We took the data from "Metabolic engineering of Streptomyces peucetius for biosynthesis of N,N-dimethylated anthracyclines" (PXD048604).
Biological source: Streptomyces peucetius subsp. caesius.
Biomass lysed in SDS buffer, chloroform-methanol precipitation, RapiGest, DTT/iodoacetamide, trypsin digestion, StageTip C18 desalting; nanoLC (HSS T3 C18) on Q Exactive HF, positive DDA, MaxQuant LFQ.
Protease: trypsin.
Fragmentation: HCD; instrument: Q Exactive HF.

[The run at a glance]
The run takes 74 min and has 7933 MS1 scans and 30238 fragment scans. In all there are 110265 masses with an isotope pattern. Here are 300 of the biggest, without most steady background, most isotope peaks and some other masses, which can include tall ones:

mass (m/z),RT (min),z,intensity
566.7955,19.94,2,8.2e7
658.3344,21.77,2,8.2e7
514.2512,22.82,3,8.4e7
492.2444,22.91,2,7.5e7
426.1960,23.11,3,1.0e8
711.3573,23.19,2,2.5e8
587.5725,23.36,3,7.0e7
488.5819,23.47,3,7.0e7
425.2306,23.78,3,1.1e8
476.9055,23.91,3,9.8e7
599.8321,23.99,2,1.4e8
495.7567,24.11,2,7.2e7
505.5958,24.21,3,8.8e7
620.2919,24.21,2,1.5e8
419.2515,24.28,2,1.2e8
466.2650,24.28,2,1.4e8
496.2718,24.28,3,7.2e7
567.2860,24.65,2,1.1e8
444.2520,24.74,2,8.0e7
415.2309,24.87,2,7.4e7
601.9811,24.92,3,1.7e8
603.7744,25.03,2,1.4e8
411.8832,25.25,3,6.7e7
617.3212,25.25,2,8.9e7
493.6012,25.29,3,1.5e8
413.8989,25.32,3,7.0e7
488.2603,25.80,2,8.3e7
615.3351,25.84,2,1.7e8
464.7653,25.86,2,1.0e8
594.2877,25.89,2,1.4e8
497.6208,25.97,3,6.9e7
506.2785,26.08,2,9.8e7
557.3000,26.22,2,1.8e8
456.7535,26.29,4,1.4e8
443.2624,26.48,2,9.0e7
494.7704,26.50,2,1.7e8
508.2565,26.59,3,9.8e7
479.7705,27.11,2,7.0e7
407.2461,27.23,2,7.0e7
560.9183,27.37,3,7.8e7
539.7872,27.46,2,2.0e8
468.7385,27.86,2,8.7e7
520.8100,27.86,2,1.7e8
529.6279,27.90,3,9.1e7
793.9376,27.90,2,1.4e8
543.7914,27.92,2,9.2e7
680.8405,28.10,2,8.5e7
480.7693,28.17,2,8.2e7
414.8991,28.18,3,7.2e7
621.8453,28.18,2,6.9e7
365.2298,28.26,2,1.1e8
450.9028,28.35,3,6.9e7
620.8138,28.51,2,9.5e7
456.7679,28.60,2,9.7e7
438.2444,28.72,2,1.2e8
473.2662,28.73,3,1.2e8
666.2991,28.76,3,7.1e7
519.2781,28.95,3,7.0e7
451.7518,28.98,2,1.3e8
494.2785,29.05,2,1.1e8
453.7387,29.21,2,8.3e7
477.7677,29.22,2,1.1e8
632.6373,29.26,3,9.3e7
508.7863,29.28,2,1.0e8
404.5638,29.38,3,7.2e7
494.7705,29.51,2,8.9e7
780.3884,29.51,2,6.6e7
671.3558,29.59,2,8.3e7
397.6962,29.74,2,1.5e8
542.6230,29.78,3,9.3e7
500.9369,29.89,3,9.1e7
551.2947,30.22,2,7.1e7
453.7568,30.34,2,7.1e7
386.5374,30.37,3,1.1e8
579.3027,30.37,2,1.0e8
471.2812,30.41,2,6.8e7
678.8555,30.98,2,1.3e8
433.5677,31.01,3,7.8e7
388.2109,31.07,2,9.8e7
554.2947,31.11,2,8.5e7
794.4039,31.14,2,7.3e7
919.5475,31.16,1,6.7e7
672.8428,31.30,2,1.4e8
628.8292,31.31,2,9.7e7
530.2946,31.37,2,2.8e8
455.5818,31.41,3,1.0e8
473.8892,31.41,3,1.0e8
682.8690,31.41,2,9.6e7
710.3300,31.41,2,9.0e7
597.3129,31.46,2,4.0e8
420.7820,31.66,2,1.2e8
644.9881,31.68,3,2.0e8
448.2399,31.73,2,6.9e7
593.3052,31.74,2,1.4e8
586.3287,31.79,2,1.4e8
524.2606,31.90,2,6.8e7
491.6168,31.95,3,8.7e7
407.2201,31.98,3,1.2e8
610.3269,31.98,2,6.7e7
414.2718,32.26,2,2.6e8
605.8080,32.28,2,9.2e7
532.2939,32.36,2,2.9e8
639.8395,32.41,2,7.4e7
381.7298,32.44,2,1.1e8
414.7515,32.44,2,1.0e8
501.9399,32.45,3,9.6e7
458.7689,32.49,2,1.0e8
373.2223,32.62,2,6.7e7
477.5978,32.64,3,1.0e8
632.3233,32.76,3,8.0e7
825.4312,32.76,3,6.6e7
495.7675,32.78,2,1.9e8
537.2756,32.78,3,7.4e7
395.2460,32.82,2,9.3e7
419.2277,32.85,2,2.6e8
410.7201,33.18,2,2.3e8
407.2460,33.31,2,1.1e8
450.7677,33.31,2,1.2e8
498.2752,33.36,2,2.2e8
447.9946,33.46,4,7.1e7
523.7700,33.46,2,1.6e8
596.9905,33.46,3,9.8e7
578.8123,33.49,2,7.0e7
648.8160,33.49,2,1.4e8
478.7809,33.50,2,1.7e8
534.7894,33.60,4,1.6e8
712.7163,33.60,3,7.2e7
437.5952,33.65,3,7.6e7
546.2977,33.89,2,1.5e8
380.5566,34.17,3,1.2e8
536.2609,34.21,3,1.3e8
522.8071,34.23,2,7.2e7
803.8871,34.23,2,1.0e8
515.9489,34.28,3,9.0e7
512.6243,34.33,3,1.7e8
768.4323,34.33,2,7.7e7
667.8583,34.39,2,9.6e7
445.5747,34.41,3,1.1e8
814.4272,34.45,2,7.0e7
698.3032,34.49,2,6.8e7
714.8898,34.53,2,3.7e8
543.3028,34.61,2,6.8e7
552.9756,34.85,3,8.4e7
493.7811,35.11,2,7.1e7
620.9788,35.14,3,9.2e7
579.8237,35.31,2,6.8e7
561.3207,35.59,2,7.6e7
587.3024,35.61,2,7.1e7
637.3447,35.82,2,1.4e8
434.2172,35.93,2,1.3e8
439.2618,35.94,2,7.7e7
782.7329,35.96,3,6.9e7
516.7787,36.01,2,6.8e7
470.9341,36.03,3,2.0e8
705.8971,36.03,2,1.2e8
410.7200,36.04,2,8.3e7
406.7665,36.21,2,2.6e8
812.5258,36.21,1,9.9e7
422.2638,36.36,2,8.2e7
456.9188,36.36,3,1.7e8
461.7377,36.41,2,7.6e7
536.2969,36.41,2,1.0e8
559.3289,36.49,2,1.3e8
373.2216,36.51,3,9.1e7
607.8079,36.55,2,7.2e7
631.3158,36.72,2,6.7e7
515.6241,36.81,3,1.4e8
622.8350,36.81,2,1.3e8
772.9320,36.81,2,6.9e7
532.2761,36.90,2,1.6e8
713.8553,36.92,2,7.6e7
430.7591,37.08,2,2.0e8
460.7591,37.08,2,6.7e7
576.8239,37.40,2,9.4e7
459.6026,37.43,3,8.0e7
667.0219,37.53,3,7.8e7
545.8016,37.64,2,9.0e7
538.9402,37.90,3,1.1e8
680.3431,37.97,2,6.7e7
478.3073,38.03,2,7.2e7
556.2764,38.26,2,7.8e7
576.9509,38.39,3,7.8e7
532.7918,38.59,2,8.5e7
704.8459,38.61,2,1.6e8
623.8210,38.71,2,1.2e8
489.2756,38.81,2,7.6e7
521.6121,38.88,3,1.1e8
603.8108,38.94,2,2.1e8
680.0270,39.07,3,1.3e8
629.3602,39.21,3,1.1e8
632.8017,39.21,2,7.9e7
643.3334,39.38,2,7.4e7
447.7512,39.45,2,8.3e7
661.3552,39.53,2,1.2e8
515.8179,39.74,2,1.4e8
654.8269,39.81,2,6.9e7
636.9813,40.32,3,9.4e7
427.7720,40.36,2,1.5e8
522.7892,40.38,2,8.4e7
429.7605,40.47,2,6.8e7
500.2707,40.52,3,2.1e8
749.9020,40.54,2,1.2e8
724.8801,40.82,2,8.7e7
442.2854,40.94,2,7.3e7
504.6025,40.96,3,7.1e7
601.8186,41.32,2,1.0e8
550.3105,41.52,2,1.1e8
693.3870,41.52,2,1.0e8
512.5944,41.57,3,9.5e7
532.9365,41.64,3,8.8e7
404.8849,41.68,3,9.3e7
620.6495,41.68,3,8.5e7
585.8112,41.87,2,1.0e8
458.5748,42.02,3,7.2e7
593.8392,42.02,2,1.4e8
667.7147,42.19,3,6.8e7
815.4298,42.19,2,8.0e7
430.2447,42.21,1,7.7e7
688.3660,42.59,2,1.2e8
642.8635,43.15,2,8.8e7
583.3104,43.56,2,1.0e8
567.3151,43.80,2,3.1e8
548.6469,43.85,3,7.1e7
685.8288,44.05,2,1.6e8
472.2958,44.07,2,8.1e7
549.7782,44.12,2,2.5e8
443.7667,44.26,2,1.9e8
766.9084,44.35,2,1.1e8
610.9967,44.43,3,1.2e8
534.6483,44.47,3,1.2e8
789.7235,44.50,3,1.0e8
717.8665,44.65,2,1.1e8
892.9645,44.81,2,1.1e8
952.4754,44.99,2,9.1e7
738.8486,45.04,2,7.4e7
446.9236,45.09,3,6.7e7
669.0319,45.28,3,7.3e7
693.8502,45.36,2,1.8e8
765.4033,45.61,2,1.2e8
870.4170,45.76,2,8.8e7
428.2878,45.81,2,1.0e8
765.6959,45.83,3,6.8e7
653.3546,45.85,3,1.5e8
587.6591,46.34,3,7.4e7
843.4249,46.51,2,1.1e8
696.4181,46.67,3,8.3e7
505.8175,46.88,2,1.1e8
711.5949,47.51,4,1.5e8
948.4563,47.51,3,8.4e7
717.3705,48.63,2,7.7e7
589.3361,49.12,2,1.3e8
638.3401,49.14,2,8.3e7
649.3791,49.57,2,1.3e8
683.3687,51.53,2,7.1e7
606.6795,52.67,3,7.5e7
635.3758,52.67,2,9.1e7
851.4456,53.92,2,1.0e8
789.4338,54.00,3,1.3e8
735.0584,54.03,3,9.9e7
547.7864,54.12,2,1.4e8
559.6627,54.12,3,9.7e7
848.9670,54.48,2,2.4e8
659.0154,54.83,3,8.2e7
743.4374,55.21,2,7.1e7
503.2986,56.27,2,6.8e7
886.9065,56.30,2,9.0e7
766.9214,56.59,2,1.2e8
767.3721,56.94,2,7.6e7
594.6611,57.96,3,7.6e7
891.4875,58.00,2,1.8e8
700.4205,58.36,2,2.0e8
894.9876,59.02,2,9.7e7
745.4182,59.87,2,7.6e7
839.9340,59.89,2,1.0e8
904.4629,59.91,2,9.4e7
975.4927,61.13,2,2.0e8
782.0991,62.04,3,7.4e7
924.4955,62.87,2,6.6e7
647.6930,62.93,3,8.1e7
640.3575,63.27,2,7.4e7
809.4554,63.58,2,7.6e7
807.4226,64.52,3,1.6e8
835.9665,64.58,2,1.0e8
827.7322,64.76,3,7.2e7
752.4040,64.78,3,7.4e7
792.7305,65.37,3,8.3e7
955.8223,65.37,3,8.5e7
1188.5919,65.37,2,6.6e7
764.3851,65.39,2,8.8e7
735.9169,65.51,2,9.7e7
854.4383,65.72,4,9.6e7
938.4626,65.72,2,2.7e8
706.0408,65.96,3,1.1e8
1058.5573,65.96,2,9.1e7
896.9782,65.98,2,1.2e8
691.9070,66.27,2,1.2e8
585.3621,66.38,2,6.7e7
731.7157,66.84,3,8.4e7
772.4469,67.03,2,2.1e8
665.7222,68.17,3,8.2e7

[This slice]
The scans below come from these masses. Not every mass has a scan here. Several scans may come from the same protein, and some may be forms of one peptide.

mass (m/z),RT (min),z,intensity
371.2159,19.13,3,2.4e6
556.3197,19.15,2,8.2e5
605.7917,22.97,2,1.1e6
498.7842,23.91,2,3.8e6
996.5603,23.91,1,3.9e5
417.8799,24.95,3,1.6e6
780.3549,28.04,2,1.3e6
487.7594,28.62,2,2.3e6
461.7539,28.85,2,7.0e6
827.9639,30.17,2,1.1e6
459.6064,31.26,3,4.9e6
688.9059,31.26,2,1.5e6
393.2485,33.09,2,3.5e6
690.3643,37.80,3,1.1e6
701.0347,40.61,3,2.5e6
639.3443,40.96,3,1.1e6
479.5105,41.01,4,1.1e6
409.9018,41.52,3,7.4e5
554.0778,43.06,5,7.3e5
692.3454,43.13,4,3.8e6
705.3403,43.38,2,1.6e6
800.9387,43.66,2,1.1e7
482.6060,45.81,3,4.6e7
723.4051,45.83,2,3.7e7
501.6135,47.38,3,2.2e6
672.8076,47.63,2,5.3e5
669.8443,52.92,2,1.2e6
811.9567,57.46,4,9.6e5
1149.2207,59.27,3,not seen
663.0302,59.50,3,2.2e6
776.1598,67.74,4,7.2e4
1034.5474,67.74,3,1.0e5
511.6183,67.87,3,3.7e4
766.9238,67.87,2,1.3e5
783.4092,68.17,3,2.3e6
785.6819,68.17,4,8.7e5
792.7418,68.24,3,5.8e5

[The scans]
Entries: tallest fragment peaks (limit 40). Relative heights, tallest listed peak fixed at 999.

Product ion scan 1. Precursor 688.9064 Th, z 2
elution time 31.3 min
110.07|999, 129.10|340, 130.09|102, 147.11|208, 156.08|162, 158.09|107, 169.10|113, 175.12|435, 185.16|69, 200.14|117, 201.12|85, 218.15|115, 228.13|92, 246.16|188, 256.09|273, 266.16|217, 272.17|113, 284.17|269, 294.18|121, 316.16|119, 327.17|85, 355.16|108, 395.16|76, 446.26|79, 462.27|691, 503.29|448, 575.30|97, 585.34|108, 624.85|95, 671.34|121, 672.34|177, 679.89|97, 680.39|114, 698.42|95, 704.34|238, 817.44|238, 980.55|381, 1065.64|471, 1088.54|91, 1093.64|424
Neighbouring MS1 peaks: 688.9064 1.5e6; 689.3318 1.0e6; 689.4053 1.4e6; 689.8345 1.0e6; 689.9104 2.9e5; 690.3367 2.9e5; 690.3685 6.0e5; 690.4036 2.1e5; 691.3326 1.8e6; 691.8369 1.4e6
Sequences that fit:
#1 VTLDRIPANIHK - 0.99
Labelled peaks: imm(H) 110.07, a10 1065.64, b10 1093.64, b9 980.55, y1-H2O 129.10, y2 284.17, y2-H2O 266.16, y1 147.11, precursor-NH3 2+ 680.39, b5 585.34, y1-NH3 130.09, precursor-H2O 2+ 679.89, b6 698.42, b2 201.12

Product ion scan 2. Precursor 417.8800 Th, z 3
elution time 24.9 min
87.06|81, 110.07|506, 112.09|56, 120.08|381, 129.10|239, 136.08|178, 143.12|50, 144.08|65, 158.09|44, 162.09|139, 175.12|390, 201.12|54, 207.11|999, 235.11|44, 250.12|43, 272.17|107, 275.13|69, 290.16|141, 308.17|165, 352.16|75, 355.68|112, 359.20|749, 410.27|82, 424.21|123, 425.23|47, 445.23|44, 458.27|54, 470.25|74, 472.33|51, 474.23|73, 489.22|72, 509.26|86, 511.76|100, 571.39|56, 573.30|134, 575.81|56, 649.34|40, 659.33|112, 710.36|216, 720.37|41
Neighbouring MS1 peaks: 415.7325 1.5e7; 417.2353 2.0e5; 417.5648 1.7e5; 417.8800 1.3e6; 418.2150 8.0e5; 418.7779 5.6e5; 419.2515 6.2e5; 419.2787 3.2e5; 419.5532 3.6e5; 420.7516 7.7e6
Sequences that fit:
#1 SFGLHHVDPSR - 0.99
Labelled peaks: a2 207.11, y3 359.20, imm(H) 110.07, y1 175.12, imm(F) 120.08, y6 710.36, internal-GLH 308.17, y5 573.30, y7 2+ 424.21, y6 2+ 355.68, y9 2+ 509.26, internal-HVD 352.16, y4 474.23, internal-HHVD 489.22, internal-HH 275.13, imm(R-NH3) 112.09, internal-GLHH 445.23, y1-NH3 158.09, b2 235.11

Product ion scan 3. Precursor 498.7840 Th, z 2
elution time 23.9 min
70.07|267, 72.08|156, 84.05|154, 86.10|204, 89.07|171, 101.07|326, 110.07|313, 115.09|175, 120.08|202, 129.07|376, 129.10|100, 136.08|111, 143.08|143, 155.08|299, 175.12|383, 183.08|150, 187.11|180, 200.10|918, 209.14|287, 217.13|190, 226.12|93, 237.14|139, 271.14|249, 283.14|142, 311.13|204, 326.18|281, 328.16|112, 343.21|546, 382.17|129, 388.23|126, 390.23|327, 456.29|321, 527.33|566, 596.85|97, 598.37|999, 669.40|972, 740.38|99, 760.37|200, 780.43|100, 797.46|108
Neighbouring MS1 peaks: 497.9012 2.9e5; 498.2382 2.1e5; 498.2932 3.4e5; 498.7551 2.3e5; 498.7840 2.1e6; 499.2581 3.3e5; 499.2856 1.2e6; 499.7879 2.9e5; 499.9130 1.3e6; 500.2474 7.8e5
Sequences that fit:
#1 GAAQAAALPAR - 0.99
Labelled peaks: y6 598.37, y7 669.40, b3 200.10, y5 527.33, y3 343.21, y1 175.12, b2 129.07, a2 101.07, y4 456.29, y3-NH3 326.18, imm(P) 70.07, internal-AAQ 271.14, b4-NH3 311.13, imm(L/I) 86.10, internal-AA-CO 115.09, imm(Q-NH3) 84.05, internal-AA 143.08, b5-NH3 382.17, b4 328.16, y8 797.46, y8-NH3 780.43

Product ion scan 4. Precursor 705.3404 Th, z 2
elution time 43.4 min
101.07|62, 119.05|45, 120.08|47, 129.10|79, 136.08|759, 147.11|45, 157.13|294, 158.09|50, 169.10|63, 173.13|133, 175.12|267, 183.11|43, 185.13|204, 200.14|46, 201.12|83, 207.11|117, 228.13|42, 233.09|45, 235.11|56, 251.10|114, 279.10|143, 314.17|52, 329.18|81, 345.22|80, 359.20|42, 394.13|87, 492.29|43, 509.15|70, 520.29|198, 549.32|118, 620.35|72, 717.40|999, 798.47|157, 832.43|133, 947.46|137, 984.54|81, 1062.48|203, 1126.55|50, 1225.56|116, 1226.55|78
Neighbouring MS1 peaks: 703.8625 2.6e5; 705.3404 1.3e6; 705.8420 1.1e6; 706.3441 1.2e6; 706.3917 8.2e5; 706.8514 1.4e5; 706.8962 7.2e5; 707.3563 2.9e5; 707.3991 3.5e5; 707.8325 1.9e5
Sequences that fit:
#1 LAYDDDPAGFAVR - 0.99
Labelled peaks: y7 717.40, imm(Y) 136.08, a2 157.13, y1 175.12, b2 185.13, y10 1062.48, internal-YD 279.10, y9 947.46, y8 832.43, y5 549.32, internal-AY-CO 207.11, y11 1225.56, internal-YD-CO 251.10, internal-YDD 394.13, y3 345.22, y6 620.35, internal-YDDD 509.15, internal-PA 169.10, internal-AY 235.11, y1-NH3 158.09, imm(F) 120.08, y4 492.29, y7 2+ 359.20

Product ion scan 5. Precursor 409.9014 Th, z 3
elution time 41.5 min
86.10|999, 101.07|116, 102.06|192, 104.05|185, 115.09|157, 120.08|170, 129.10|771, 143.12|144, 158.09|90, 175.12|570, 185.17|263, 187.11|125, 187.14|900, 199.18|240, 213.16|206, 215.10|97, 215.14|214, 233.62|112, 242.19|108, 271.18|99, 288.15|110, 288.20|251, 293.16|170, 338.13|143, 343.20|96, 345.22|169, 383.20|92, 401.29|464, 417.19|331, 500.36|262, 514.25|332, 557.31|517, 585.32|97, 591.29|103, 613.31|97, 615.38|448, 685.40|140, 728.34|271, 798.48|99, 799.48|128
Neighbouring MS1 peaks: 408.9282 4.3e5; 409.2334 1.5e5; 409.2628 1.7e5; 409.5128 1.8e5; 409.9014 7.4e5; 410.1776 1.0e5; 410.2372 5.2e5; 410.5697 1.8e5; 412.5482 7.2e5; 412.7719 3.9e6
Sequences that fit:
#1 MREPVDVLIR - 0.99
Labelled peaks: imm(L/I) 86.10, y1 175.12, y3 401.29, y5 615.38, b4 514.25, b3 417.19, b6 728.34, internal-VL-CO 185.17, y4 500.36, y2 288.20, internal-VL 213.16, imm(E) 102.06, imm(M) 104.05, internal-VD-CO 187.11, b2 288.15, y2-NH3 271.18, a5 585.32, b5 613.31, internal-VD 215.10, internal-REP 383.20, y1-NH3 158.09
Likely co-fragmented peptide: TLVLLKPDAVR, 3+, precursor 408.93. Ions: b2 215.14, y3 345.22, y5 557.31, y6 685.40, y7 798.48

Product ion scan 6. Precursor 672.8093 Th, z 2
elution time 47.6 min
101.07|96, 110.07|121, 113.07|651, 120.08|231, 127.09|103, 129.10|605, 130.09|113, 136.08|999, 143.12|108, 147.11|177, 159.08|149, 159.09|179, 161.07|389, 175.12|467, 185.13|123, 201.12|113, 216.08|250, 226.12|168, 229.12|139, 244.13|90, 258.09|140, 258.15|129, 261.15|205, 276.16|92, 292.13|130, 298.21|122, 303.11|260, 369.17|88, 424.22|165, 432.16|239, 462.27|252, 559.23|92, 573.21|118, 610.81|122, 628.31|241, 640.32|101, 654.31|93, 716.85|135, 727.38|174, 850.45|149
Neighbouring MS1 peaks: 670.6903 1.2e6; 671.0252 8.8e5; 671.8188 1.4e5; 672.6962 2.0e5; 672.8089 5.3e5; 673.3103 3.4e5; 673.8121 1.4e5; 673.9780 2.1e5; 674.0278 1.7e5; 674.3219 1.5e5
Sequences that fit: not identified

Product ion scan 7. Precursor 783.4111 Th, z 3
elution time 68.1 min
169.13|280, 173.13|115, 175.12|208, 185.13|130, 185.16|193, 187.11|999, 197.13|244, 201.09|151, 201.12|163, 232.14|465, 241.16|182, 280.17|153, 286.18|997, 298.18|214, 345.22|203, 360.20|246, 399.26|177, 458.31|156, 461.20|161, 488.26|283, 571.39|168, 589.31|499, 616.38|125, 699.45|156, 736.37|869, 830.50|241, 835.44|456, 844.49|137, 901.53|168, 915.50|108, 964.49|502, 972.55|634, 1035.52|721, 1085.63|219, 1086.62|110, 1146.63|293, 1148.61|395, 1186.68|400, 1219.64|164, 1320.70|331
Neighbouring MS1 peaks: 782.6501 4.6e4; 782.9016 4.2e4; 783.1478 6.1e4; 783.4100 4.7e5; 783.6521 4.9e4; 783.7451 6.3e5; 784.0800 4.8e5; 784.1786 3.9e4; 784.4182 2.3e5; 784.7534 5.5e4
Sequences that fit: unknown

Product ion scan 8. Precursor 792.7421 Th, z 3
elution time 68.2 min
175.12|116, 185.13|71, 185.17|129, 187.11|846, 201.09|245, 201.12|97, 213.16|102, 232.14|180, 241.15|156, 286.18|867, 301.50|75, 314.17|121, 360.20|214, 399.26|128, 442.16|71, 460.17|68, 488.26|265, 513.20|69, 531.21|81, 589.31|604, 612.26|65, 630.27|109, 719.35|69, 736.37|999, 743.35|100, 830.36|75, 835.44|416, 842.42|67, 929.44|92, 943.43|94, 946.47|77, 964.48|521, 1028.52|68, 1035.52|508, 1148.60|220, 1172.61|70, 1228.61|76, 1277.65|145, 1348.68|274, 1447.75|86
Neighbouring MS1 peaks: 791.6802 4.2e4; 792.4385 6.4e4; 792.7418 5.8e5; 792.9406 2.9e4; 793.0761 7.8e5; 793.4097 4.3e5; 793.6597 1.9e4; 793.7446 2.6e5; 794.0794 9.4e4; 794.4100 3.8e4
Sequences that fit: unidentified

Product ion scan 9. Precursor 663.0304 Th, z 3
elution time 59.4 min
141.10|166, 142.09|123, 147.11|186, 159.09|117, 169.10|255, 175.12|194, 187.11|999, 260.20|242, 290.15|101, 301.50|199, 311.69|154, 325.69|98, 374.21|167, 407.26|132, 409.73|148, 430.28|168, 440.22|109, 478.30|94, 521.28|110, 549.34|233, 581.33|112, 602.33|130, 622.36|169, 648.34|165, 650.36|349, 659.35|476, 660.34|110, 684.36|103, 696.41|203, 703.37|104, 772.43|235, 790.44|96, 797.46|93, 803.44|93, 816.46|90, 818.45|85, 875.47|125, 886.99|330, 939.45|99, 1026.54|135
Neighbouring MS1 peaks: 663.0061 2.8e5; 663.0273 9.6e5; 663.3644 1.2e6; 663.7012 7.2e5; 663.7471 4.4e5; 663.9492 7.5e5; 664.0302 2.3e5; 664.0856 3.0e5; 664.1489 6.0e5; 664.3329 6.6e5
Sequences that fit:
#1 DVPADRPLPAGTTFAAFLK - 0.99
Labelled peaks: a2 187.11, internal-PADRPL 650.36, y17 2+ 886.99, y2 260.20, y5 549.34, y6 696.41, y1 147.11, y3 407.26, internal-PADR 440.22, internal-FAA 290.15, y4 478.30, y7 797.46

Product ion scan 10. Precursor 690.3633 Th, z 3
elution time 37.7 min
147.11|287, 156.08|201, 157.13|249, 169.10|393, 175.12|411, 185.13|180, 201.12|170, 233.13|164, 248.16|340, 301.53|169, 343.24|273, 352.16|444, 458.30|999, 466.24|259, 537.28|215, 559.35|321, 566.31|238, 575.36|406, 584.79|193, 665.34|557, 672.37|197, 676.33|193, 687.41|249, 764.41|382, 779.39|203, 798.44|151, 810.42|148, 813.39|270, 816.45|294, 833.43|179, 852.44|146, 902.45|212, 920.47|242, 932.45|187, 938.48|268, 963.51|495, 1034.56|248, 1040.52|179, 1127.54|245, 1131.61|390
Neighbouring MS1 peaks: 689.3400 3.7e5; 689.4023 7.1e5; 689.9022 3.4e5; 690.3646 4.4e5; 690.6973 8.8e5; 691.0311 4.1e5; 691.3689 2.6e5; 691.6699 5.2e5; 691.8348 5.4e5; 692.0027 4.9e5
Sequences that fit:
#1 AGVHTAQVSSPAFEQTPLTK - 0.99
Labelled peaks: y4 458.30, b7 665.34, y8 963.51, internal-PA 169.10, y10 1131.61, b8 764.41, y2 248.16, y5 559.35, y7 816.45, y1 147.11, y3-H2O 343.24, b10 938.48, b5 466.24, y6 687.41, y9 1034.56, b10-H2O 920.47, y10 2+ 566.31, b6 537.28, b18-H2O 2+ 902.45, b9-H2O 833.43, y7-H2O 798.44

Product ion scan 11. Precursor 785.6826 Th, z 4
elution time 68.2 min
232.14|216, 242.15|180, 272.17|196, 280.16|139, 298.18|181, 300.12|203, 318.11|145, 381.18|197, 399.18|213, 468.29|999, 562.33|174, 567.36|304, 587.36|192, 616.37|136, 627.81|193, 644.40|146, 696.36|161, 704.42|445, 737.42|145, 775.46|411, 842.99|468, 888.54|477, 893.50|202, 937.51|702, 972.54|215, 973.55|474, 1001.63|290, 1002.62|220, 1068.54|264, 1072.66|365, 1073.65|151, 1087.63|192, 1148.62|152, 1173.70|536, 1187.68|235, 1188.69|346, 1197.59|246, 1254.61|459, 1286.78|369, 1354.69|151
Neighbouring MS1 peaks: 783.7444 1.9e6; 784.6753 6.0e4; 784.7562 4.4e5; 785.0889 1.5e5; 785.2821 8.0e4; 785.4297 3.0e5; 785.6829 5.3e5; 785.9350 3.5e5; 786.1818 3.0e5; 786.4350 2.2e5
Sequences that fit:
#1 LQLRPEAEMEGVTPDSVITAILAHVPVPR as its M+1 isotope - 0.99
Labelled peaks: y4 468.29, b8 937.51, y11 1173.70, y8 888.54, y16 2+ 842.99, b11 1254.61, y6 704.42, y7 775.46, y12 1286.78, y10 1072.66, y5 567.36, y9 1001.63, b9 1068.54, b10 1197.59, internal-PDSV 399.18, internal-PDS 300.12, y17 2+ 893.50, y2 272.17, b11 2+ 627.81, y11 2+ 587.36, internal-VTP 298.18, b2 242.15, y16 3+ 562.33, b6 737.42, internal-MEG 318.11, internal-VTP-H2O 280.16

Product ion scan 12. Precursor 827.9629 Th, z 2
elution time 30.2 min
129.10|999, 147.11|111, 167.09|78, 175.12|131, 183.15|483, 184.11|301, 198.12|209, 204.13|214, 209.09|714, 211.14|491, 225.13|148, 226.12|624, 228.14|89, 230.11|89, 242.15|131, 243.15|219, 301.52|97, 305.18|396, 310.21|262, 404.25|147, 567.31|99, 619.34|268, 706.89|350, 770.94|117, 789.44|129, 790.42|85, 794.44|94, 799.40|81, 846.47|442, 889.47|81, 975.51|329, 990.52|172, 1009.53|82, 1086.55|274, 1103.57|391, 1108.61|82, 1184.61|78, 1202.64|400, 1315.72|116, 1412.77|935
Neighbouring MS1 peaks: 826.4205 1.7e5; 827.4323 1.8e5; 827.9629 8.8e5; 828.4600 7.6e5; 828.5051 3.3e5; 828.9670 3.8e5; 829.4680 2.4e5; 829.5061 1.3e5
Sequences that fit:
#1 NKPIVQEGGISQVTGK - 0.99
Labelled peaks: y1-H2O 129.10, y14 1412.77, b2-NH3 226.12, internal-PI 211.14, internal-PI-CO 183.15, y9 846.47, y12 1202.64, y3 305.18, y11 1103.57, y14 2+ 706.89, y10 975.51, y11-NH3 1086.55, y6 619.34, internal-PIV 310.21, b2 243.15, y2 204.13, b2-H2O 225.13, y4 404.25, y8 789.44, y15 2+ 770.94, y13 1315.72, y1 147.11, internal-PIVQE 567.31, internal-VQ 228.14

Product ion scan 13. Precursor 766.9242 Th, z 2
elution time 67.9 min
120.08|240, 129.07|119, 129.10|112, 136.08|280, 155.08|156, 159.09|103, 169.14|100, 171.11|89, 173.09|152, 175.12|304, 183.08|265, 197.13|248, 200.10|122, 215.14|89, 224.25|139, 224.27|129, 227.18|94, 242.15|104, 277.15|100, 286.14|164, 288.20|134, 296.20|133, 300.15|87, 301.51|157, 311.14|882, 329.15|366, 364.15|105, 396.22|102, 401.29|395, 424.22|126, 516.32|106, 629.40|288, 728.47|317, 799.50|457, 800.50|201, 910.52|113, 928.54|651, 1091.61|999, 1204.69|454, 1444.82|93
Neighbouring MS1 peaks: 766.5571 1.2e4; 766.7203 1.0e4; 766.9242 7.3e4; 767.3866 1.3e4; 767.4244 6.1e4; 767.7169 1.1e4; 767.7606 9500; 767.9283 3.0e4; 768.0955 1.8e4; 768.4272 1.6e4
Sequences that fit:
#1 EAQLYEAVLDLLR - 0.99
Labelled peaks: y9 1091.61, b3-H2O 311.14, y8 928.54, y7 799.50, y10 1204.69, y3 401.29, b3 329.15, y6 728.47, y1 175.12, y5 629.40, imm(Y) 136.08, b2-H2O 183.08, a2 173.09, y2 288.20, b4-H2O 424.22, internal-AQ 200.10, y4 516.32, internal-YEA 364.15, internal-QL 242.15, internal-LY 277.15, internal-LL 227.18, internal-AV 171.11, internal-EAV 300.15

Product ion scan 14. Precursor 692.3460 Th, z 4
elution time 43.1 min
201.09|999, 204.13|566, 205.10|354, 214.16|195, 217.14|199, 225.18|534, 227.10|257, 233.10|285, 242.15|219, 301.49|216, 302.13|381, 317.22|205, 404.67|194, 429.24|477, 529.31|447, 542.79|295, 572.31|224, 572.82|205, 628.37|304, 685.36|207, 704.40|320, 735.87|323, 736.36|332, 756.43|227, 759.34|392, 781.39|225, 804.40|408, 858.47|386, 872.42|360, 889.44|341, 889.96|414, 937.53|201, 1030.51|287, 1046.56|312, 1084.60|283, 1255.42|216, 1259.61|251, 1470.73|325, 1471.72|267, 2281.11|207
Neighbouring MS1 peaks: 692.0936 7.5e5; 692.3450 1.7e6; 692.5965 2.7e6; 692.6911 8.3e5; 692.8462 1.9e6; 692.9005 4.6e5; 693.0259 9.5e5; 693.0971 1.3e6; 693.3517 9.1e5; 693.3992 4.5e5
Sequences that fit:
#1 AETMLGDTAVAVHPDDERYQHLIGK - 0.90
Labelled peaks: b2 201.09, y2 204.13, y13 2+ 804.40, y7 858.47, b3 302.13, y15 2+ 889.44, y12 2+ isotope 736.36, y12 1470.73, y12 2+ 735.87, y9 2+ 572.31, internal-AVA 242.15, y3 317.22

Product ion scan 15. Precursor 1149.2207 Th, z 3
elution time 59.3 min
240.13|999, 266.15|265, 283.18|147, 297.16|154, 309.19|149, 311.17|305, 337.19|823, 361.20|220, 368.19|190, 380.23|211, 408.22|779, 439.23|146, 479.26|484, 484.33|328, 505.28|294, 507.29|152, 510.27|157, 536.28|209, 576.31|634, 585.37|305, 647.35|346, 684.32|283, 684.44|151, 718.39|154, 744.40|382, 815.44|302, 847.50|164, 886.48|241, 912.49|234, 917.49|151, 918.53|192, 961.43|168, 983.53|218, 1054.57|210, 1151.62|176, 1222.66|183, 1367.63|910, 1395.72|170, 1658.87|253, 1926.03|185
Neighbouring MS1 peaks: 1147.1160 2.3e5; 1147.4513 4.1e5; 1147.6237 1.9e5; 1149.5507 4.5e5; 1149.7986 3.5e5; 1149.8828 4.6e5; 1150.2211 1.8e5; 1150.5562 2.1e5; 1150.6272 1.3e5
Sequences that fit:
#1 ALVWSAEATKGEMYDVVDIPATHAEAAEEWR - 0.60
#2 something unlisted - 0.40
Labelled peaks: y12 1367.63, y12 2+ 684.32, y2 361.20, y8 961.43

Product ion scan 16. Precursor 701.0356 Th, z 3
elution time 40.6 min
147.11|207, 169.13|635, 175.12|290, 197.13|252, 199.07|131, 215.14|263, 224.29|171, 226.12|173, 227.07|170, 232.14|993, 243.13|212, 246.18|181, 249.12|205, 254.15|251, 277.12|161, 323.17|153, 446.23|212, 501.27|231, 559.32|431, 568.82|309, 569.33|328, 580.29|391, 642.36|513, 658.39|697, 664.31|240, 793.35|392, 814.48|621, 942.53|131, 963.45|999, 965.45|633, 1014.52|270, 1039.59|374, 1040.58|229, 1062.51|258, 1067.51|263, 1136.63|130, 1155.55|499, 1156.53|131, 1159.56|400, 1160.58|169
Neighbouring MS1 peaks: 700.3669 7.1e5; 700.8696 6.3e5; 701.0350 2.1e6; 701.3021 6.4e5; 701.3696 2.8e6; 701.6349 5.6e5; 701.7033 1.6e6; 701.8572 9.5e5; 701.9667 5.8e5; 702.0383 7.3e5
Sequences that fit:
#1 FEGPPTHGAAPPQGVVLVDGR - 0.99
Labelled peaks: y2 232.14, y6 658.39, b10 965.45, y8 814.48, y5 559.32, b12 1159.56, y10 1039.59, y11 2+ isotope 569.33, y11 2+ 568.82, y1 175.12, b11 1062.51, b14-NH3 2+ 664.31, y4 446.23, a2 249.12, internal-PQ 226.12, b2 277.12, internal-PPQ 323.17, y9 942.53, y11 1136.63

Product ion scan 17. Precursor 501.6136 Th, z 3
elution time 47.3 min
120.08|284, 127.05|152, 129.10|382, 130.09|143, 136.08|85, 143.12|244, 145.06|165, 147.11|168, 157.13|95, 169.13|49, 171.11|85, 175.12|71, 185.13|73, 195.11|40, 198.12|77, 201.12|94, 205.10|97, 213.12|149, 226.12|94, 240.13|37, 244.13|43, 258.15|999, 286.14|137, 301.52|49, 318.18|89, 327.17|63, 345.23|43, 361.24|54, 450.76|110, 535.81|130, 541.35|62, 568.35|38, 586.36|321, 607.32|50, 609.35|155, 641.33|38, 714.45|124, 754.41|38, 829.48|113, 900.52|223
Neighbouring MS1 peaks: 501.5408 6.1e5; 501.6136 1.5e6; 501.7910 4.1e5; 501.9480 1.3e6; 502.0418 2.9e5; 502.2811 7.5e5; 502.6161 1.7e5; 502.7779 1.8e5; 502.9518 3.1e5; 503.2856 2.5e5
Sequences that fit:
#1 (cam)-DLFGIADKPQTIK - 0.60
#2 D(cam)LFGIADKPQTIK - 0.10
#3 something unlisted - 0.30
Localization is not certain.
Labelled peaks for the first candidate: a2 258.15, y1-H2O 129.10, y5 586.36, imm(F) 120.08, internal-GI-CO 143.12, y8 900.52, y1 147.11, a1 145.06, y11 2+ 609.35, y1-NH3 130.09, b2 286.14, y10 2+ 535.81, y6 714.45, y7 829.48, y8 2+ 450.76, internal-FG 205.10, internal-IA-CO 157.13, internal-PQ 226.12, internal-LFG 318.18, internal-GI 171.11, internal-PQ-CO 198.12, internal-IA 185.13, internal-PQT 327.17, y3 361.24, internal-DK 244.13, y5-H2O 568.35

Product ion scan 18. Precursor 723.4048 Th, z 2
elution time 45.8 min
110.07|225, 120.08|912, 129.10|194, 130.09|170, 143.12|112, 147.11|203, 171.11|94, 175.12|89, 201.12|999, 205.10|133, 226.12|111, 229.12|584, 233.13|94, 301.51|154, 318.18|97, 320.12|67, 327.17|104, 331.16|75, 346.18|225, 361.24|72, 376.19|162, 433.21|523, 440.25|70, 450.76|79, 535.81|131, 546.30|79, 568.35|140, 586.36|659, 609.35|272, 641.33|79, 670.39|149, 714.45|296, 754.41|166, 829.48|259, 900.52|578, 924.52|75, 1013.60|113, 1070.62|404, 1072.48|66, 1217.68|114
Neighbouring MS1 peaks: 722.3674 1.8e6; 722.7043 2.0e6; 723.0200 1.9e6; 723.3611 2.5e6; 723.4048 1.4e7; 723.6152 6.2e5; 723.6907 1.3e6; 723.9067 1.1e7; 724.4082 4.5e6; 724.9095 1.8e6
Sequences that fit:
#1 DLFGIADKPQTIK - 0.99
Labelled peaks: a2 201.12, imm(F) 120.08, y5 586.36, b2 229.12, y8 900.52, b4 433.21, y10 1070.62, y6 714.45, y11 2+ 609.35, y7 829.48, y1 147.11, y1-H2O 129.10, y1-NH3 130.09, b3 376.19, y5-H2O 568.35, internal-FG 205.10, y10 2+ 535.81, y11 1217.68, y9 1013.60, internal-GI-CO 143.12, internal-PQ 226.12, internal-PQT 327.17, internal-LFG 318.18, internal-GI 171.11, y8 2+ 450.76, b5 546.30, y3 361.24, internal-PQTI 440.25

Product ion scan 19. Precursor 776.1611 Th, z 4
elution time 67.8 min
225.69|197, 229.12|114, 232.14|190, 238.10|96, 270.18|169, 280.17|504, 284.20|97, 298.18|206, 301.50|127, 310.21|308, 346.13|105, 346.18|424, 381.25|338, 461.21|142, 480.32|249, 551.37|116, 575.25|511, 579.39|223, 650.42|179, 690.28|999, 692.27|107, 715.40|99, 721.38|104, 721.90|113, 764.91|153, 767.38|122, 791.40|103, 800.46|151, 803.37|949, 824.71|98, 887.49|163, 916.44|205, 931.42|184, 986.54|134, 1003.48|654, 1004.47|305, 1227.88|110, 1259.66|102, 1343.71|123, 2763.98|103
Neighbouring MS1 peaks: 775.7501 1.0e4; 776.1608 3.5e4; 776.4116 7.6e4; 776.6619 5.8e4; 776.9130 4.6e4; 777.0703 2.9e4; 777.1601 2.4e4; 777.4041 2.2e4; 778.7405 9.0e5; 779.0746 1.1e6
Sequences that fit:
#1 VGLPLVAVATNLAHDGLC(cam)SPISILDNDNGR - 0.90
Labelled peaks: y6 690.28, y7 803.37, y9 1003.48, y5 575.25, internal-SPI-H2O 280.17, y3 346.18, internal-GLPL 381.25, internal-PLV 310.21, b5 480.32, b6 579.39, internal-SPI 298.18, y8 916.44, y2 232.14, b7 650.42, b3 270.18, y4 461.21, internal-LD 229.12, internal-LVA 284.20

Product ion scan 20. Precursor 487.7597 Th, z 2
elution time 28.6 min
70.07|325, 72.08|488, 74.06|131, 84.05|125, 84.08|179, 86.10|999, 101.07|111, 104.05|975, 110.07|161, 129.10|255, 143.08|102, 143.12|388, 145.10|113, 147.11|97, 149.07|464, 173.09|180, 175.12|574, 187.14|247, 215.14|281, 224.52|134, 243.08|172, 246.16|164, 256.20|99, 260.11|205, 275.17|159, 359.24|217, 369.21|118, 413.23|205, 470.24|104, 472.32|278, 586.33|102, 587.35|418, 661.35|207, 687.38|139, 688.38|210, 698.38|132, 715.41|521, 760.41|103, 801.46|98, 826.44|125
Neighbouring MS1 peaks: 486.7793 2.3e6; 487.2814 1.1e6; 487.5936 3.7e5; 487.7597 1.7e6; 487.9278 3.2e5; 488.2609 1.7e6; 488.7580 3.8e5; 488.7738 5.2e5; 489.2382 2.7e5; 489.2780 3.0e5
Sequences that fit:
#1 MQQDLIAR - 0.99
Labelled peaks: imm(L/I) 86.10, imm(M) 104.05, y1 175.12, y6 715.41, y5 587.35, y4 472.32, y3 359.24, y7-H2O 2+ 413.23, b2 260.11, b2-NH3 243.08, y2 246.16, y6-NH3 698.38, imm(Q-NH3) 84.05, y7-NH3 826.44, imm(Q) 101.07

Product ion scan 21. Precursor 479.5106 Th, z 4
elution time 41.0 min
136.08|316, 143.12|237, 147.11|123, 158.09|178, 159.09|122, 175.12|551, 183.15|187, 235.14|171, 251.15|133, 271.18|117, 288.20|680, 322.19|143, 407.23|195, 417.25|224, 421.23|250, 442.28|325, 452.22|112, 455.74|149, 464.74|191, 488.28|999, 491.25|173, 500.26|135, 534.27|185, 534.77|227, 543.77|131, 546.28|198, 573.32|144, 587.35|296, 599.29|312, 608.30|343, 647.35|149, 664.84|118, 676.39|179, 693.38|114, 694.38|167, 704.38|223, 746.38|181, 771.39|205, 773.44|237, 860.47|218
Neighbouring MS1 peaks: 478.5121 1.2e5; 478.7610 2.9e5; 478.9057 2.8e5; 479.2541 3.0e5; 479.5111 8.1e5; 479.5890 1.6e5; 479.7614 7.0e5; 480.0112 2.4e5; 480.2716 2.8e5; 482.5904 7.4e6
Sequences that fit:
#1 HREPALHSASELVAELR - 0.99
Labelled peaks: y4 488.28, y2 288.20, y1 175.12, b11 2+ 608.30, b11-H2O 2+ 599.29, y5 587.35, b7 2+ 421.23, b10-H2O 2+ 534.77, y3 417.25, b6 704.38, b8 2+ 464.74, a6 676.39, y1-NH3 158.09, b9-H2O 2+ 491.25, b8-H2O 2+ 455.74, internal-ALH 322.19, b9 2+ 500.26, internal-LH 251.15, b10 2+ 543.77, b12 2+ 664.84, y2-NH3 271.18

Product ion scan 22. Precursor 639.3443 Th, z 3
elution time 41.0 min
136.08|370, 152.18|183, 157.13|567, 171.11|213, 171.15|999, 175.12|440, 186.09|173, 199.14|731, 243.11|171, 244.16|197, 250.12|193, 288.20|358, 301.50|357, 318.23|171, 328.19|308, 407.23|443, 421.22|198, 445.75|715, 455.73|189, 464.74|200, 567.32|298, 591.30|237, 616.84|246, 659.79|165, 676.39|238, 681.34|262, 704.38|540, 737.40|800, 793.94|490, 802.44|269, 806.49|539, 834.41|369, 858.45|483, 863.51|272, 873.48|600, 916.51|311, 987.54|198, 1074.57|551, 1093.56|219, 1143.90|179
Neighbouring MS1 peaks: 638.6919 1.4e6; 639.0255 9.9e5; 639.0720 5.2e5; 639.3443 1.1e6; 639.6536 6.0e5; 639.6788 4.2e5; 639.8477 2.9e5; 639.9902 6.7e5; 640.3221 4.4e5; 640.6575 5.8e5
Sequences that fit:
#1 HREPALHSASELVAELR as its M+1 isotope - 0.90
Labelled peaks: y10 1074.57, b6 704.38, y1 175.12, y2 288.20, y8 916.51, y15-H2O 2+ 802.44, a6 676.39, b5 591.30, b8 2+ 464.74, y9 987.54, b7 2+ 421.22, b8-H2O 2+ 455.73

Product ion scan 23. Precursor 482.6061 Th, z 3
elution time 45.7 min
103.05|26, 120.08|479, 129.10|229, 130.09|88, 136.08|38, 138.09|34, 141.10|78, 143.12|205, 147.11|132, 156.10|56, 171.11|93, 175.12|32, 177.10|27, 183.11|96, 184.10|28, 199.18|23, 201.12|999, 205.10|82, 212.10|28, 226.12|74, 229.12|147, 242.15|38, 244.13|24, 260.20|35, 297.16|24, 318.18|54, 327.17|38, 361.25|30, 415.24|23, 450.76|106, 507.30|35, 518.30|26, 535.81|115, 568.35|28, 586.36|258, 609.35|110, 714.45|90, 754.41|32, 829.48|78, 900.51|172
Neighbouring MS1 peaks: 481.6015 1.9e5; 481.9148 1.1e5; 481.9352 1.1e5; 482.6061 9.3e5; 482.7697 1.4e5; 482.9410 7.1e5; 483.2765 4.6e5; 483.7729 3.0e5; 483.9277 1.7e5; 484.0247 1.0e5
Same neutral mass as scan 18, at another charge and at about the same time. Shared peaks include scan 18's y3, y5, y6, y7, y8, y8 2+, y10 2+ and y11 2+.
Sequences that fit:
#1 DLFGIADKPQTIK - 0.99
Labelled peaks: a2 201.12, imm(F) 120.08, y5 586.36, y1-H2O 129.10, internal-GI-CO 143.12, y8 900.51, b2 229.12, y1 147.11, y10 2+ 535.81, y11 2+ 609.35, y8 2+ 450.76, internal-GI 171.11, y6 714.45, y1-NH3 130.09, internal-FG 205.10, y7 829.48, internal-PQ 226.12, internal-LFG 318.18, internal-PQT 327.17, internal-GIA 242.15, y2 260.20, y9 2+ 507.30, y3 361.25, y5-H2O 568.35, internal-FG-CO 177.10, internal-DK 244.13, y7 2+ 415.24

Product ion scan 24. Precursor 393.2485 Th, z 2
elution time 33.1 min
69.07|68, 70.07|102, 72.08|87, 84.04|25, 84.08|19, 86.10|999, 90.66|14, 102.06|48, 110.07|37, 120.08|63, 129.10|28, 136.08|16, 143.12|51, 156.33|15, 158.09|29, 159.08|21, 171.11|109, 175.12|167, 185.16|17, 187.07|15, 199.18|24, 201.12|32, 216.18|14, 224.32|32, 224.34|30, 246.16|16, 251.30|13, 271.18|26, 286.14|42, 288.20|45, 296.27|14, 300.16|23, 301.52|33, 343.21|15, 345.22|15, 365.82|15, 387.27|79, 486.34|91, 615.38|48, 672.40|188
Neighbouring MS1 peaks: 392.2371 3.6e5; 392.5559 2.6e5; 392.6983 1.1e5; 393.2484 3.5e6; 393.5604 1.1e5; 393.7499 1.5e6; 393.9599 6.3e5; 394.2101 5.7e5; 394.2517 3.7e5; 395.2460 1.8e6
Sequences that fit:
#1 IGEVVLR - 0.99
Labelled peaks: imm(L/I) 86.10, y6 672.40, y1 175.12, b2 171.11, y4 486.34, imm(V) 72.08, y3 387.27, a2 143.12, y5 615.38, imm(E) 102.06, y2 288.20, internal-GEV 286.14, y1-NH3 158.09, y2-NH3 271.18, imm(E-H2O) 84.04, b3 300.16, internal-GE-CO 159.08, internal-GE 187.07

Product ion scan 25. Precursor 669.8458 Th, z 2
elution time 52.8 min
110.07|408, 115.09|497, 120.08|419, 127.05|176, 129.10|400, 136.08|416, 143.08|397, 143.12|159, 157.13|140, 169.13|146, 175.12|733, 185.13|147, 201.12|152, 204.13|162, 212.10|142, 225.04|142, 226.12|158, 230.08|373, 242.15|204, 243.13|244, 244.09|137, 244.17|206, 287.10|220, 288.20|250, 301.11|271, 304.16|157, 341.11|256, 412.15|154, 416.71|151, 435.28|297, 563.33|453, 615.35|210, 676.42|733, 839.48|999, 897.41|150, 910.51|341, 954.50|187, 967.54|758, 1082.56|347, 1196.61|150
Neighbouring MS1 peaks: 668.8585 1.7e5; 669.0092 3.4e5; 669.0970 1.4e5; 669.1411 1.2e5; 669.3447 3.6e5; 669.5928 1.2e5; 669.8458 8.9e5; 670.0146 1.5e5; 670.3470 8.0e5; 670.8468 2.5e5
Sequences that fit:
#1 AANDGAYLQFLR - 0.99
Labelled peaks: y6 839.48, y8 967.54, y1 175.12, y5 676.42, a2 115.09, y4 563.33, imm(F) 120.08, imm(Y) 136.08, b2 143.08, internal-ND 230.08, y9 1082.56, y7 910.51, y3 435.28, internal-AND 301.11, y2 288.20, internal-NDG 287.10, internal-LQ 242.15, b5-NH3 412.15, y10 1196.61, internal-DGA 244.09

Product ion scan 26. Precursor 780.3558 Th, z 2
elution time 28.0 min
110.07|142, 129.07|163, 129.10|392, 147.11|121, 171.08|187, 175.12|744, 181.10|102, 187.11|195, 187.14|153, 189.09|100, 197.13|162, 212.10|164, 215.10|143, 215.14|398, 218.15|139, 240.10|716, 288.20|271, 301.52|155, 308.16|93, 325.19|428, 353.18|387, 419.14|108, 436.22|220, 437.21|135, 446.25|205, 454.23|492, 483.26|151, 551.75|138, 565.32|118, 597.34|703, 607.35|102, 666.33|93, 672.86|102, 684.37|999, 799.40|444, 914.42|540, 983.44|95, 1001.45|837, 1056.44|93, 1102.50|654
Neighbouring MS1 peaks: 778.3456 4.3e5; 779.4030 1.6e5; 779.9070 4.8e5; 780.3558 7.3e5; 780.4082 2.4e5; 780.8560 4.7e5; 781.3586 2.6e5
Sequences that fit: unknown

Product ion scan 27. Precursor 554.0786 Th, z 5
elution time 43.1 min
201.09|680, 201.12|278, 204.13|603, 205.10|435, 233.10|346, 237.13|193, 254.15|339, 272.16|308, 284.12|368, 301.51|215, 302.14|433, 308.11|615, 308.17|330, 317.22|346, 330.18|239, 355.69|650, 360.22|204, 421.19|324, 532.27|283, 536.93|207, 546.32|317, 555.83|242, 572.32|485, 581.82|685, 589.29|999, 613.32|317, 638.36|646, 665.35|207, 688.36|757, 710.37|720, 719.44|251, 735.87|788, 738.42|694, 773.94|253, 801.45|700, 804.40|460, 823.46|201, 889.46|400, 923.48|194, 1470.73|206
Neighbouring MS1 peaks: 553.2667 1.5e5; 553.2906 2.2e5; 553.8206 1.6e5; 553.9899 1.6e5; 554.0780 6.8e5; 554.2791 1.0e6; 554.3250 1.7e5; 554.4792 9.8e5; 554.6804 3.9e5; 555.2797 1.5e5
Same neutral mass as scan 14, at another charge and at about the same time. The peaks in common include scan 14's b3, y2, y3, y9 2+, y12, y12 2+, y13 2+ and y15 2+.
Sequences that fit:
#1 AETMLGDTAVAVHPDDERYQHLIGK - 0.90
Labelled peaks: y12 2+ 735.87, b2 201.09, y2 204.13, y9 2+ 572.32, y13 2+ 804.40, b3 302.14, y15 2+ 889.46, b3-H2O 284.12, y3 317.22, internal-TAV-H2O 254.15, internal-AVH 308.17, internal-TAV 272.16, y12 1470.73

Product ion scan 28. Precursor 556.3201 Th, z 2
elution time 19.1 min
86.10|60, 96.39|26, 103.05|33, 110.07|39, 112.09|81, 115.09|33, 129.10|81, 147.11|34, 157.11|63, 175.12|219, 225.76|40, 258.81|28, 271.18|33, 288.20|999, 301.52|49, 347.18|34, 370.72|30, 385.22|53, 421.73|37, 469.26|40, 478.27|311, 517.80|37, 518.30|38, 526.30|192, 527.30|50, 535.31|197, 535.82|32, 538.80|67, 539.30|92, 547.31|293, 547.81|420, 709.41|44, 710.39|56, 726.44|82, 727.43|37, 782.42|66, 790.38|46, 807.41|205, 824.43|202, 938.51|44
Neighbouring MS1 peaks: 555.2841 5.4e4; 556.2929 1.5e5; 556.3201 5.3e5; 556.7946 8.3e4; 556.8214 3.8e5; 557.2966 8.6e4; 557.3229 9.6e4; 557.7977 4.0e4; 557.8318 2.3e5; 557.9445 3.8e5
Sequences that fit:
#1 RVERPADLR - 0.98
Labelled peaks: y2 288.20, precursor-NH3 2+ 547.81, y8 2+ 478.27, precursor-H2O 2+ 547.31, y1 175.12, b7-NH3 807.41, b7 824.43, imm(R-NH3) 112.09, y1-H2O 157.11, imm(L/I) 86.10, y6-NH3 710.39, b3 385.22, b6 709.41, y8-NH3 938.51, b8 2+ 469.26, y6 727.43, y2-NH3 271.18

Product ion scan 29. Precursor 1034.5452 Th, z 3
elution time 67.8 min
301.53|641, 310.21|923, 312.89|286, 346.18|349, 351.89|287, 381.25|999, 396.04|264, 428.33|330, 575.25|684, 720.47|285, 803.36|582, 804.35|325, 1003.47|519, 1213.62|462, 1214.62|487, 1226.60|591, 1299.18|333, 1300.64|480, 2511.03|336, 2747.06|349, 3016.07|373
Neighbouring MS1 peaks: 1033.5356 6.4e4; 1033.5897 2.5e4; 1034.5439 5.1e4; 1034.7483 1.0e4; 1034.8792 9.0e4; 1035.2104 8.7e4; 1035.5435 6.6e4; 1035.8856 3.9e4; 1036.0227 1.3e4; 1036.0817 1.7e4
The same neutral mass as scan 19, in a different charge state and at about the same time. The peaks in common include that scan's y3, y5, y7 and y9.
Sequences that fit:
#1 VGLPLVAVATNLAHDGLC(cam)SPISILDNDNGR - 0.60
#2 something unlisted - 0.40
Labelled peaks: internal-GLPL 381.25, internal-PLV 310.21, y5 575.25, y23 2+ 1226.60, y7 803.36, y9 1003.47, y11 isotope 1214.62, y12 1300.64, y11 1213.62, y3 346.18

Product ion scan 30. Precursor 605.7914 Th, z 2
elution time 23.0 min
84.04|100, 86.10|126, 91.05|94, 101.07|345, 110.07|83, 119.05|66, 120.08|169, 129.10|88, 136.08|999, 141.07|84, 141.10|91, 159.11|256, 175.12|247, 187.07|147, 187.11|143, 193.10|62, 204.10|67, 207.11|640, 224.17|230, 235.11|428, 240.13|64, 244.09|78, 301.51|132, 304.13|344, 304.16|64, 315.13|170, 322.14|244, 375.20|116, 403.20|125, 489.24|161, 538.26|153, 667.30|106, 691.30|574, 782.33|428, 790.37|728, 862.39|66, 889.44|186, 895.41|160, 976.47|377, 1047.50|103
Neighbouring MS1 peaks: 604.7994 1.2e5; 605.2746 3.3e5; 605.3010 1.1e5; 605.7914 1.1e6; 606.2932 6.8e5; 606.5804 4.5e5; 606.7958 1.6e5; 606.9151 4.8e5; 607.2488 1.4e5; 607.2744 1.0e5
Sequences that fit:
#1 YASVVSDREGQ - 0.99
Labelled peaks: imm(Y) 136.08, y7 790.37, a2 207.11, y6 691.30, b2 235.11, y9 976.47, imm(Q) 101.07, b3-H2O 304.13, internal-SV-CO 159.11, b3 322.14, y8 889.44, y3-H2O 315.13, y4 489.24, y2-NH3 187.07, internal-SV 187.11, b4-H2O 403.20, y10 1047.50, imm(E-H2O) 84.04, y2 204.10

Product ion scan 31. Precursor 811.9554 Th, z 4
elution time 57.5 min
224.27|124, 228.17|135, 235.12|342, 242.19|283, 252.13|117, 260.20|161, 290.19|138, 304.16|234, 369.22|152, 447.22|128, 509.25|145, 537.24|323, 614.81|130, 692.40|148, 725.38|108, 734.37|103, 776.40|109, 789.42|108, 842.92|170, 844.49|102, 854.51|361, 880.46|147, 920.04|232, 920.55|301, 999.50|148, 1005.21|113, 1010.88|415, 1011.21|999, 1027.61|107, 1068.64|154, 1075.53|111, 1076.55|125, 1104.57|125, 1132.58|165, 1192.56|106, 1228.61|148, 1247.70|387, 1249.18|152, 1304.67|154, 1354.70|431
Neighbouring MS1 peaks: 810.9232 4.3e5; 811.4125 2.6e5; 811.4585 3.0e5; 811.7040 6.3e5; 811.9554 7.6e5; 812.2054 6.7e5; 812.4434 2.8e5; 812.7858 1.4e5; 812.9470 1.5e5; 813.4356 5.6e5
Sequences that fit:
#1 LVGGSTPHPGASLTEPAVLTRPLGELPATYIK as its M+2 isotope - 0.60
#2 something unlisted - 0.40
Labelled peaks: y30 3+ isotope 1011.21, y30 3+ 1010.88, y24 2+ 1247.70, y17 2+ isotope 920.55, a3 242.19, y17 2+ 920.04, y2 260.20, y6 692.40

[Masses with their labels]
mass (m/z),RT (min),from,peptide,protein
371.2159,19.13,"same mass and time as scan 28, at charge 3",RVERPADLR,-
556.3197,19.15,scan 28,RVERPADLR,-
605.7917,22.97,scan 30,YASVVSDREGQ,dut
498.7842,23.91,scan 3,GAAQAAALPAR,-
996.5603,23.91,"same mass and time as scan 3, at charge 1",GAAQAAALPAR,-
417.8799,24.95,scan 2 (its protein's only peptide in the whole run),SFGLHHVDPSR,rsgA (rests on one peptide)
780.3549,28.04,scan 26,no label,-
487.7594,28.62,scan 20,MQQDLIAR,-
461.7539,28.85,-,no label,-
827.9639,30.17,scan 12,NKPIVQEGGISQVTGK,-
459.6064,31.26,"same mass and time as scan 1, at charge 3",VTLDRIPANIHK,-
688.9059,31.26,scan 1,VTLDRIPANIHK,-
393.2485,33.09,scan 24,IGEVVLR,-
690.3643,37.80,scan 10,AGVHTAQVSSPAFEQTPLTK,-
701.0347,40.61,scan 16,FEGPPTHGAAPPQGVVLVDGR,-
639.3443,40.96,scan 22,HREPALHSASELVAELR as its M+1 isotope,-
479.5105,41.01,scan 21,HREPALHSASELVAELR,-
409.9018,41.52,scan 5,MREPVDVLIR,dut
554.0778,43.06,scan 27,AETMLGDTAVAVHPDDERYQHLIGK,-
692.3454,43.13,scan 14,AETMLGDTAVAVHPDDERYQHLIGK,-
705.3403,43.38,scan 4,LAYDDDPAGFAVR,-
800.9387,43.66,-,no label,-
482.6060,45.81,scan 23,DLFGIADKPQTIK,-
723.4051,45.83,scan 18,DLFGIADKPQTIK,-
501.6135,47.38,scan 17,(cam)-DLFGIADKPQTIK (uncertain),-
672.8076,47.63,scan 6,no label,-
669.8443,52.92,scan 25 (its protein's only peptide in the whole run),AANDGAYLQFLR,Cupin domain-containing protein (A0ABY6IBC9) (rests on one peptide)
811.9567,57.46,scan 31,LVGGSTPHPGASLTEPAVLTRPLGELPATYIK as its M+2 isotope (uncertain),-
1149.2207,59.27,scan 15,ALVWSAEATKGEMYDVVDIPATHAEAAEEWR (uncertain),-
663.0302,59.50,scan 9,DVPADRPLPAGTTFAAFLK,-
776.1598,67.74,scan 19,VGLPLVAVATNLAHDGLC(cam)SPISILDNDNGR,-
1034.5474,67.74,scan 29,VGLPLVAVATNLAHDGLC(cam)SPISILDNDNGR (uncertain),-
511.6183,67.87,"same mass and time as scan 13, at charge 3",EAQLYEAVLDLLR,-
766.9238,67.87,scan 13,EAQLYEAVLDLLR,-
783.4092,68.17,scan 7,no label,-
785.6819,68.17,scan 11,LQLRPEAEMEGVTPDSVITAILAHVPVPR as its M+1 isotope,-
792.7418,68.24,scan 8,no label,-

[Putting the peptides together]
- Scans 5 and 30: 2 peptides of Deoxyuridine 5'-triphosphate nucleotidohydrolase (dut, A0ABY6IDJ1). These scans cover residues 1-10 and 160-170 of its 170 residues.